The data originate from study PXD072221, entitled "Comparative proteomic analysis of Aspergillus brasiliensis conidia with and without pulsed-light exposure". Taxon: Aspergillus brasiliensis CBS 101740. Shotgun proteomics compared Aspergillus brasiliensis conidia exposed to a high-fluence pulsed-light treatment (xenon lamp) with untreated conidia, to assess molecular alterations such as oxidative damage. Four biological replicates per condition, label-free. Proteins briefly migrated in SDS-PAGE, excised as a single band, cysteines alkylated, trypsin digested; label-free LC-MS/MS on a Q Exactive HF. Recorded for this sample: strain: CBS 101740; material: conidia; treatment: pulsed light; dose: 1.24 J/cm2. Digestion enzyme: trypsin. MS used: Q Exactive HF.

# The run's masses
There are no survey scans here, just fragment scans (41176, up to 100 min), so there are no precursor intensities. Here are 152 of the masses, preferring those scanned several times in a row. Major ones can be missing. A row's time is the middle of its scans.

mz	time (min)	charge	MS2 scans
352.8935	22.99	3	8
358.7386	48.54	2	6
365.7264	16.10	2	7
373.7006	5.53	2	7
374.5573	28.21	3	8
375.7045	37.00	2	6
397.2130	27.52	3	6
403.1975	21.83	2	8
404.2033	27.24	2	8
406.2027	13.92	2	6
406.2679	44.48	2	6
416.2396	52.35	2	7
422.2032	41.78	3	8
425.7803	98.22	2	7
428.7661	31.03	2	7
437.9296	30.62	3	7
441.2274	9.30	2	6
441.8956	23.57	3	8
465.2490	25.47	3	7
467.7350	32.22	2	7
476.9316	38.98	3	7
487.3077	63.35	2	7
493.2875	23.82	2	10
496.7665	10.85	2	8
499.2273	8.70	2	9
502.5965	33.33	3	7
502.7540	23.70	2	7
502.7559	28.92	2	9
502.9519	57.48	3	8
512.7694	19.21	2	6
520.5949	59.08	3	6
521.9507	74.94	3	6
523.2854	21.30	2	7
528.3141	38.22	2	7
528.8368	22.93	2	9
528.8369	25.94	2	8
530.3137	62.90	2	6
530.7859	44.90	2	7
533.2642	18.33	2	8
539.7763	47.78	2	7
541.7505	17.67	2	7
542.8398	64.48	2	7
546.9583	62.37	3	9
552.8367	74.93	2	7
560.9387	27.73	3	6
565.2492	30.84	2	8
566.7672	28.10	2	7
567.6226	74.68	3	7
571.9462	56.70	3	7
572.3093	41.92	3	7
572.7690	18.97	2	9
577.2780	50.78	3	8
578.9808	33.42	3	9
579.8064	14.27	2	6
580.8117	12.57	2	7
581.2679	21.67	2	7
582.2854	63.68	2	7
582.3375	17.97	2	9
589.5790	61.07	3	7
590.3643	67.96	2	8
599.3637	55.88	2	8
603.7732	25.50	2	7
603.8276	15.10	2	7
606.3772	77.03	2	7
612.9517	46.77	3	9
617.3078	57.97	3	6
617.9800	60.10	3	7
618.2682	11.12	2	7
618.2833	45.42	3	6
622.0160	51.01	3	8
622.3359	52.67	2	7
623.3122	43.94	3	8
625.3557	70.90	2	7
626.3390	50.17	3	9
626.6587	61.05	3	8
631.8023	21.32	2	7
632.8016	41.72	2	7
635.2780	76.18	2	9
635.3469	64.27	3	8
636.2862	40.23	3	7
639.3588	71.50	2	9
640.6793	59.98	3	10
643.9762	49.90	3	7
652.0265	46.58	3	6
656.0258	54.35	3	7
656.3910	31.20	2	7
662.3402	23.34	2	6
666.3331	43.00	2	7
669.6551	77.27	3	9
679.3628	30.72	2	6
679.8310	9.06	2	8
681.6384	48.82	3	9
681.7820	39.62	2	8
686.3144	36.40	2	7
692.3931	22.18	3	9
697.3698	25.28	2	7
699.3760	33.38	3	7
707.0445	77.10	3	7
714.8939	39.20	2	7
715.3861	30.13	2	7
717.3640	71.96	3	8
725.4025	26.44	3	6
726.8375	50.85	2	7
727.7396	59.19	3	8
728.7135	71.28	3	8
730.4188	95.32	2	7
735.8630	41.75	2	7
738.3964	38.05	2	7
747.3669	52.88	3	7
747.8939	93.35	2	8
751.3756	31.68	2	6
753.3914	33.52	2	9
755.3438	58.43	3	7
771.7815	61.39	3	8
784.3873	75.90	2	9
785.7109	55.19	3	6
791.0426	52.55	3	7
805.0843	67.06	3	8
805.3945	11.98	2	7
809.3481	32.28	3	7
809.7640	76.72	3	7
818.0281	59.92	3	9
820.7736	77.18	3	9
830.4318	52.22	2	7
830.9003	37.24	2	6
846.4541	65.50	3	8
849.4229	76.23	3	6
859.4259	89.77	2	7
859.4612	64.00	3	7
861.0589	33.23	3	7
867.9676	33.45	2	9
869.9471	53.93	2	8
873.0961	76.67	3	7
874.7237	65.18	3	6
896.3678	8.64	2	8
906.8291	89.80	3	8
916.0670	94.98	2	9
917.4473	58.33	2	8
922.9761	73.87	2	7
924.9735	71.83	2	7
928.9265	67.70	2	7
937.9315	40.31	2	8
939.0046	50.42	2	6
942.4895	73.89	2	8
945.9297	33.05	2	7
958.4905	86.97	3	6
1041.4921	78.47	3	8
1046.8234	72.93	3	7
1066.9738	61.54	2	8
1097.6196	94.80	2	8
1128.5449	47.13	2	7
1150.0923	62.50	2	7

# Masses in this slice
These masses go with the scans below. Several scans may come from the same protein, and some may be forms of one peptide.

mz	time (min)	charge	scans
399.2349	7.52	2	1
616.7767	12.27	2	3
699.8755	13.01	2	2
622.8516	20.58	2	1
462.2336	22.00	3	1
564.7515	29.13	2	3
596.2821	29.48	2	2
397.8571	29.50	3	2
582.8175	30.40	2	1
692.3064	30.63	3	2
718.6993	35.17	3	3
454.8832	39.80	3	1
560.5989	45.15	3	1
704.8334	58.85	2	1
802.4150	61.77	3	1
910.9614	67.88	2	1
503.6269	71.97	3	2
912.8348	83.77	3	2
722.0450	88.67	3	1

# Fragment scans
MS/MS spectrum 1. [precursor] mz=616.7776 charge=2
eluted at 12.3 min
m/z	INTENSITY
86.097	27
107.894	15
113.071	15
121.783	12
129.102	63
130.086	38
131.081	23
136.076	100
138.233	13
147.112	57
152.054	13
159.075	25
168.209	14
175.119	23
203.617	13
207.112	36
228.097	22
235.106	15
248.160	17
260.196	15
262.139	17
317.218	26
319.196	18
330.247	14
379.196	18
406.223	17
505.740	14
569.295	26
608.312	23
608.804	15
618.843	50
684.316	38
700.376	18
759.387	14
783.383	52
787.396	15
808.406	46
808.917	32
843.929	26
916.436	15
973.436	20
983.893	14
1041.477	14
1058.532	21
Fragment matches:
129.102,y1-H2O
130.086,y1-NH3
131.081,a2
136.076,imm Y
147.112,y1
159.075,b2
228.097,b3-H2O
248.160,y2
319.196,y3
406.223,y4
569.295,y5
684.316,y6
783.383,y7
Top hit: GTSGM[Oxidation]VDYSATK, probability 99%
From: Oxidoreductase (ASPBRDRAFT_176417, A0A1L9UMG6)

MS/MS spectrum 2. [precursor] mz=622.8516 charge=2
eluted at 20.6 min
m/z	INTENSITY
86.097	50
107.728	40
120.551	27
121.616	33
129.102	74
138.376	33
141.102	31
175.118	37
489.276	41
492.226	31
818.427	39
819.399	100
Fragment matches:
86.097,imm L/I
175.118,y1
489.276,y5
819.399,y9
Top hit: KALITGGDSGIGR, probability 90%
From: Oxidoreductase (ASPBRDRAFT_176417, A0A1L9UMG6)

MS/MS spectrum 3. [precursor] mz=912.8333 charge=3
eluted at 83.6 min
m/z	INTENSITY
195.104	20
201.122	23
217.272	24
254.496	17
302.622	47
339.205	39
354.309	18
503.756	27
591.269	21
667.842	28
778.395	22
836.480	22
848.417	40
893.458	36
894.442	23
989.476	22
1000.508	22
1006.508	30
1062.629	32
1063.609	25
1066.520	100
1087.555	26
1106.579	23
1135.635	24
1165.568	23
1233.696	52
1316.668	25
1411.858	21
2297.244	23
Fragment matches:
591.269,y5
848.417,y8
1066.520,y10
1165.568,y11
1233.696,b11
Top hit: KLVPLEPEVEVPLQVFAASVEETGR, probability 60%
From: Sorting nexin-4 (ASPBRDRAFT_52713, A0A1L9USI9), if the peptide is right

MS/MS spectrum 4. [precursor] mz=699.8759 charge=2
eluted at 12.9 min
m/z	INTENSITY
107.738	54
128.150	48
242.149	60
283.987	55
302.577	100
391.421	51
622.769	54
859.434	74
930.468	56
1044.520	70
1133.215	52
Fragment matches:
242.149,b3
859.434,y7
930.468,y8
1044.520,y9
Top hit: LAGLNAANENQKR, probability 90%
From: Dipeptidyl peptidase 3 (ASPBRDRAFT_44409, A0A1L9UIK4)

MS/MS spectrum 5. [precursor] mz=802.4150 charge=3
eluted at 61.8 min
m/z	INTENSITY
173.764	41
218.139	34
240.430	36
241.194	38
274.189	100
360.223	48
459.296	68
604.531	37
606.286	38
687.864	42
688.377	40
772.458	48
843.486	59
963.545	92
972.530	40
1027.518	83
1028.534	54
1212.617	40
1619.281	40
Fragment matches:
360.223,y3
459.296,y4
772.458,y7
843.486,y8
972.530,y9
1027.518,y19++
Top hit: VSYPAEFHSQTAIEAAEIVNVK as its M+2 isotope, probability 90%
From: 2-methylcitrate dehydratase (ASPBRDRAFT_46365, A0A1L9UBK0)

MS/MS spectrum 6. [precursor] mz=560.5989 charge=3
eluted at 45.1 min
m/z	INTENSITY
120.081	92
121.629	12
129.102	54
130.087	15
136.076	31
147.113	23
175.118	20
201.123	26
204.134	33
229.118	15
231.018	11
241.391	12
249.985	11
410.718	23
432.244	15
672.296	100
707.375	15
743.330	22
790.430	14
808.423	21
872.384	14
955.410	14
Fragment matches:
120.081,imm F
129.102,y1-H2O
130.087,y1-NH3
147.113,y1
201.123,DL-CO internal
204.134,y2
229.118,DL internal
432.244,y4
672.296,b6
707.375,y6
743.330,b7
808.423,y7
872.384,b8
955.410,b9-H2O
Top hit: DRDLGDAETFQLDGK, probability 99%
From: Dipeptidyl peptidase 3 (ASPBRDRAFT_44409, A0A1L9UIK4)

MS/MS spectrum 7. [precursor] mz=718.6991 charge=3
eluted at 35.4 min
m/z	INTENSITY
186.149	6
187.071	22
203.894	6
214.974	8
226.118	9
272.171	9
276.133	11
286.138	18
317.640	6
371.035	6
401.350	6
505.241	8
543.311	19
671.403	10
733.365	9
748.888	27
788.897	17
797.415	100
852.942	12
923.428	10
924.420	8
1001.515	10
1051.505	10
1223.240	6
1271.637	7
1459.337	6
Fragment matches:
187.071,b2
226.118,QP internal
276.133,FQ internal
286.138,b3
543.311,y5
671.403,y6
748.888,y14++
788.897,y15-NH3++
797.415,y15++
852.942,y16-NH3++
1001.515,y9
1271.637,y12
Top hit: EGVFQPPQAAQSQDKPGLEK, probability 90%
From: Oxidoreductase (ASPBRDRAFT_176417, A0A1L9UMG6)

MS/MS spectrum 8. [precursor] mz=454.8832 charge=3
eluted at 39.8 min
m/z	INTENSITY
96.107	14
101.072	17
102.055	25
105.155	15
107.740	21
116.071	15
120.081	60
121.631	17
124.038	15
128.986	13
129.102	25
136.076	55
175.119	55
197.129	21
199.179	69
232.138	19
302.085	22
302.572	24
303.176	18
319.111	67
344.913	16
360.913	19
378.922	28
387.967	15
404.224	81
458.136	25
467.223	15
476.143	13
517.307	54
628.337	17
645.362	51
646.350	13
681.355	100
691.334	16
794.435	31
Fragment matches: none made
Top hit: unknown

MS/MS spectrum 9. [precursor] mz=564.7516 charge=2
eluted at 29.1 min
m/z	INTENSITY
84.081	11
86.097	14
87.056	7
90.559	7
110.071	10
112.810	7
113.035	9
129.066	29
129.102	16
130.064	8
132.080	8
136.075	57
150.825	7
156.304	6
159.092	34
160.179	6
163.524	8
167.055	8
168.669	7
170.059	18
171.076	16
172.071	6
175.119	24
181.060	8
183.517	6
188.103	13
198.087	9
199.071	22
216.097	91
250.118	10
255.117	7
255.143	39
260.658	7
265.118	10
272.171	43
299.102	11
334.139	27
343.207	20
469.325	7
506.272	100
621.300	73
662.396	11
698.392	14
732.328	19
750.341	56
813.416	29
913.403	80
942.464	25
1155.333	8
Fragment matches:
87.056,imm N
136.075,imm Y
175.119,y1
188.103,a2
198.087,b2-H2O
199.071,b2-NH3
216.097,b2
255.143,y2-NH3
272.171,y2
343.207,y3
506.272,y4
621.300,y5
732.328,y6-H2O
750.341,y6
913.403,y7
Top hit: TNYEDYAPR, probability 99%
From: Multicopper oxidase (ASPBRDRAFT_197903, A0A1L9UEW8)

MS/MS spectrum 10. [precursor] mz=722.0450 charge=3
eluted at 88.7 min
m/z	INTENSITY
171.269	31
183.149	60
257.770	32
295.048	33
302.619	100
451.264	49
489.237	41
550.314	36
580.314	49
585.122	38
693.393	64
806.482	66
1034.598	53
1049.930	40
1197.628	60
Fragment matches:
451.264,y3
489.237,PIYD internal
580.314,y4
693.393,y5
806.482,y6
1034.598,y8
1197.628,y9
Top hit: QVSPESEPIYDLILELYR, probability 90%
From: Dipeptidyl peptidase 3 (ASPBRDRAFT_44409, A0A1L9UIK4)

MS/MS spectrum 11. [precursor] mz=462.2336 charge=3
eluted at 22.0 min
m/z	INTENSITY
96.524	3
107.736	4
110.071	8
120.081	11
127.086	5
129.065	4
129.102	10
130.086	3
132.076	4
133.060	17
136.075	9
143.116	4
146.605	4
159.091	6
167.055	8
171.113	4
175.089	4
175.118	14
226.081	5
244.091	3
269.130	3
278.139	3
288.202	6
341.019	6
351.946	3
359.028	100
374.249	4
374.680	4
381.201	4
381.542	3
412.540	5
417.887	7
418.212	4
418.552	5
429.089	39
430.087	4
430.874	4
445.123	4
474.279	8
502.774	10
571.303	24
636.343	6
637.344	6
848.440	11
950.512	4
Fragment matches:
110.071,imm H
136.075,imm Y
159.091,imm W
175.118,y1
226.081,b2-H2O
244.091,b2
269.130,b4++
288.202,y2
374.680,b6++
474.279,y3
502.774,y7++
571.303,y8++
637.344,y4
848.440,y6
Top hit: DQHRPNYWIR, probability 99%
From: Multicopper oxidase (ASPBRDRAFT_197903, A0A1L9UEW8)

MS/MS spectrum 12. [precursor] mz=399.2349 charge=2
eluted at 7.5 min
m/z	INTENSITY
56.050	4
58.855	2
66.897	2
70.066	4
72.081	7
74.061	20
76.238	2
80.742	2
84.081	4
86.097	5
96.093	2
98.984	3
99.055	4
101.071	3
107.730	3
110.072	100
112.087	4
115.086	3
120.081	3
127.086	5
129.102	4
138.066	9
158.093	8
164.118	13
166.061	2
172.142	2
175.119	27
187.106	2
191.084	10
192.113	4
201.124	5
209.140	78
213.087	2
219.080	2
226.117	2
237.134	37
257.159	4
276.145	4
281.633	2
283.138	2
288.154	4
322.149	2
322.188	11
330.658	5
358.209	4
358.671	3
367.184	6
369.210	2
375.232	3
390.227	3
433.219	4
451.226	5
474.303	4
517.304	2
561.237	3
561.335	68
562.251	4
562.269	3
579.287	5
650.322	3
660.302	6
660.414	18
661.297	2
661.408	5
Fragment matches:
72.081,imm V
74.061,imm T
110.072,imm H
112.087,imm R-NH3
158.093,y1-NH3
175.119,y1
187.106,VS internal
201.124,VT internal
209.140,a2
237.134,b2
257.159,y2-NH3
288.154,SVT internal
358.209,y3-NH3
375.232,y3
390.227,parent-H2O++
474.303,y4
561.335,y5
Top hit: HVSVTVR, probability 99%
From: Multicopper oxidase (ASPBRDRAFT_197903, A0A1L9UEW8)

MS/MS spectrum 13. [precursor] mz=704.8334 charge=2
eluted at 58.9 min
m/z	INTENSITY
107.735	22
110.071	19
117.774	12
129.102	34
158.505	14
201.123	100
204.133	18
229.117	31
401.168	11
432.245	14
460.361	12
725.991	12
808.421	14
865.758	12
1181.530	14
Compared with scan 6, the neutral mass is about 271.12 Da lighter. The peaks in common include scan 6's y2, y4 and y7. Moved by the same mass: scan 6's b6 to 401.168 (b4 here).
Fragment matches:
129.102,y1-H2O
201.123,a2
204.133,y2
229.117,b2
401.168,b4
432.245,y4
808.421,y7
Top hit: DLGDAETFQLDGK, probability 90%
From: Dipeptidyl peptidase 3 (ASPBRDRAFT_44409, A0A1L9UIK4)

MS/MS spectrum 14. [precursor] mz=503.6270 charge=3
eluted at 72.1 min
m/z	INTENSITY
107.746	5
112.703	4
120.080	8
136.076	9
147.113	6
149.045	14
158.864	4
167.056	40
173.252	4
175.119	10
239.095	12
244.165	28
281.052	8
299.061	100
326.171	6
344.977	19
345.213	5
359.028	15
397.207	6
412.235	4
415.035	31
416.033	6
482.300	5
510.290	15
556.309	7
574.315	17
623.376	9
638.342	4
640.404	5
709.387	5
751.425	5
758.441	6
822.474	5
Fragment matches:
147.113,y1
244.165,y2
326.171,PVE internal
345.213,y3
397.207,PVEA internal
482.300,a5
510.290,b5
556.309,y6-H2O
574.315,y6
623.376,b6
758.441,y8
822.474,b8
Top hit: IPVEALQALASATPK, probability 99%
From: Dipeptidyl peptidase 3 (ASPBRDRAFT_44409, A0A1L9UIK4)

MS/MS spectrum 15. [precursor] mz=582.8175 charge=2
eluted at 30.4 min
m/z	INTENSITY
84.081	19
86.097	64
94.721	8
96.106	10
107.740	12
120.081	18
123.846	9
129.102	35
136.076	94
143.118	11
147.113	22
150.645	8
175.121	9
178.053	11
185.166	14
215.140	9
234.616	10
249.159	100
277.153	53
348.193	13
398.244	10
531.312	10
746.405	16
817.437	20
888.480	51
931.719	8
Fragment matches:
84.081,imm K-NH3
86.097,imm L/I
129.102,y1-H2O
136.076,imm Y
147.113,y1
249.159,a2
277.153,b2
348.193,b3
531.312,y5
746.405,y7
817.437,y8
888.480,y9
Top hit: LYAASQIEAAK, probability 99%
From: 6,7-dimethyl-8-ribityllumazine synthase (ASPBRDRAFT_197475, A0A1L9UGJ8)

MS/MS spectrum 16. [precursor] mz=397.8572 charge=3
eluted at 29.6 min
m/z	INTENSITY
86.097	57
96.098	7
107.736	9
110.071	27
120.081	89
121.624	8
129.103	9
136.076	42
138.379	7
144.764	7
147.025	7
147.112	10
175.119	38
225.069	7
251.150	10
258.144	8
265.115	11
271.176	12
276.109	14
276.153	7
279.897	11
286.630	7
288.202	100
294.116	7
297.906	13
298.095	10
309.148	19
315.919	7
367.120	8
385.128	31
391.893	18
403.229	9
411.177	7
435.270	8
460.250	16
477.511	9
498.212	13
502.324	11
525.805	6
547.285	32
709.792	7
Fragment matches:
86.097,imm L/I
110.071,imm H
120.081,imm F
175.119,y1
251.150,HL internal
271.176,y2-NH3
288.202,y2
298.095,C[Carbamidomethyl]H internal
367.120,b3-H2O
385.128,b3
403.229,y3
411.177,C[Carbamidomethyl]HL internal
460.250,y4
498.212,b4
547.285,y5
Top hit: SC[Carbamidomethyl]HLFSGDLR, probability 99%
From: Oxidoreductase (ASPBRDRAFT_176417, A0A1L9UMG6)

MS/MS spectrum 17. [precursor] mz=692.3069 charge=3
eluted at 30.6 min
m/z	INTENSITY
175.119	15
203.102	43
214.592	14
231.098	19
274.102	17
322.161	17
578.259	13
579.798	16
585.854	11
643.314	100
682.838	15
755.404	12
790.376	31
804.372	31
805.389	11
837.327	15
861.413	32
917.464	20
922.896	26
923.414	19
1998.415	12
Fragment matches:
175.119,y1
203.102,a2
231.098,b2
322.161,y5++
643.314,y5
790.376,y6
861.413,y7
922.896,y15++
Top hit: TEPAEHC[Carbamidomethyl]QNFAFPQNER, probability 90%
From: Multicopper oxidase (ASPBRDRAFT_197903, A0A1L9UEW8)

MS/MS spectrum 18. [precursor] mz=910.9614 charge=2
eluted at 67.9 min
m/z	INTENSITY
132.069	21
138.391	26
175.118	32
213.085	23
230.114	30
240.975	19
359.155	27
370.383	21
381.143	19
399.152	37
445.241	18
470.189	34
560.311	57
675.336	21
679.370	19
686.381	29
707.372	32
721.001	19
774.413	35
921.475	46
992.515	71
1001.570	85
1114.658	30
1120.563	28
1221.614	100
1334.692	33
Fragment matches:
175.118,y1
213.085,b2-NH3
230.114,b2
359.155,TADA internal
399.152,b4-NH3
470.189,b5-NH3
560.311,y5
675.336,y6
774.413,y7
921.475,y8
992.515,y9
1120.563,y10
1221.614,y11
1334.692,y12
Top hit: QTADAITQAFVDGQSLR, probability 99%
From: 2-methylcitrate dehydratase (ASPBRDRAFT_46365, A0A1L9UBK0)

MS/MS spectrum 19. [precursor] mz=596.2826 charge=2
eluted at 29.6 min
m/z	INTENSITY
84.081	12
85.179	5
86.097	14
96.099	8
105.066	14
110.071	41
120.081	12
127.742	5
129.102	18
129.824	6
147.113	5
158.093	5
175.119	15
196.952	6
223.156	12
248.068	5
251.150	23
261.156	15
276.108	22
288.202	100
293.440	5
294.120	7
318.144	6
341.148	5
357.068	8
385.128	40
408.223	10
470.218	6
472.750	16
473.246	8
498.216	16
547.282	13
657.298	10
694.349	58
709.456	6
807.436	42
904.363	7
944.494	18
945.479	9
The same neutral mass as scan 16, in a different charge state and at about the same time. Recurring here: that scan's b3, b4, y1, y2 and y5.
Fragment matches:
86.097,imm L/I
110.071,imm H
120.081,imm F
158.093,y1-NH3
175.119,y1
223.156,HL-CO internal
248.068,b2
251.150,HL internal
288.202,y2
385.128,b3
470.218,a4
472.750,y8++
498.216,b4
547.282,y5
694.349,y6
807.436,y7
904.363,b8
944.494,y8
Top hit: SC[Carbamidomethyl]HLFSGDLR, probability 99%
From: Oxidoreductase (ASPBRDRAFT_176417, A0A1L9UMG6)

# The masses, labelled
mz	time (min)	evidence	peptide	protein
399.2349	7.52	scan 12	HVSVTVR	Multicopper oxidase (A0A1L9UEW8)
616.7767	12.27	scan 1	GTSGM[Oxidation]VDYSATK	Oxidoreductase (A0A1L9UMG6)
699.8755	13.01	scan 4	LAGLNAANENQKR	Dipeptidyl peptidase 3 (A0A1L9UIK4)
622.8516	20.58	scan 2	KALITGGDSGIGR	Oxidoreductase (A0A1L9UMG6)
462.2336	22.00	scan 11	DQHRPNYWIR	Multicopper oxidase (A0A1L9UEW8)
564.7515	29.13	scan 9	TNYEDYAPR	Multicopper oxidase (A0A1L9UEW8)
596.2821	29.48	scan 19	SC[Carbamidomethyl]HLFSGDLR	Oxidoreductase (A0A1L9UMG6)
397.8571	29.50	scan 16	SC[Carbamidomethyl]HLFSGDLR	Oxidoreductase (A0A1L9UMG6)
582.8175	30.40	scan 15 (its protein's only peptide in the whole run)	LYAASQIEAAK	6,7-dimethyl-8-ribityllumazine synthase (A0A1L9UGJ8) (rests on one peptide)
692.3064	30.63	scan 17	TEPAEHC[Carbamidomethyl]QNFAFPQNER	Multicopper oxidase (A0A1L9UEW8)
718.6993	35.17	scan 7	EGVFQPPQAAQSQDKPGLEK	Oxidoreductase (A0A1L9UMG6)
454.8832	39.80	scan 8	unknown	-
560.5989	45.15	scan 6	DRDLGDAETFQLDGK	Dipeptidyl peptidase 3 (A0A1L9UIK4)
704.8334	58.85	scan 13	DLGDAETFQLDGK	Dipeptidyl peptidase 3 (A0A1L9UIK4)
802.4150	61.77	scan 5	VSYPAEFHSQTAIEAAEIVNVK as its M+2 isotope	2-methylcitrate dehydratase (A0A1L9UBK0)
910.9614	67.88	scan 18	QTADAITQAFVDGQSLR	2-methylcitrate dehydratase (A0A1L9UBK0)
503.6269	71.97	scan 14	IPVEALQALASATPK	Dipeptidyl peptidase 3 (A0A1L9UIK4)
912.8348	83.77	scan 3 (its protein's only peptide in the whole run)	KLVPLEPEVEVPLQVFAASVEETGR (uncertain)	Sorting nexin-4 (A0A1L9USI9), if the peptide is right (rests on one peptide)
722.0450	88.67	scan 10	QVSPESEPIYDLILELYR	Dipeptidyl peptidase 3 (A0A1L9UIK4)

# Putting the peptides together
- Scans 1, 2, 7, 16 and 19: 4 peptides of Oxidoreductase (ASPBRDRAFT_176417, A0A1L9UMG6). These scans cover residues 8-27, 57-69, 107-116 and 198-209 of its 297 residues.
- Scans 4, 6, 10, 13 and 14: 5 peptides of Dipeptidyl peptidase 3 (ASPBRDRAFT_44409, A0A1L9UIK4). These scans cover residues 55-72, 121-135, 226-240 and 266-278 of its 707 residues.
- Scans 5 and 18: 2 peptides of 2-methylcitrate dehydratase (ASPBRDRAFT_46365, A0A1L9UBK0). These scans cover residues 258-274 and 350-371 of its 558 residues.
- Scans 9, 11, 12 and 17: 4 peptides of Multicopper oxidase (ASPBRDRAFT_197903, A0A1L9UEW8). These scans cover residues 133-141, 146-152 and 399-425 of its 716 residues.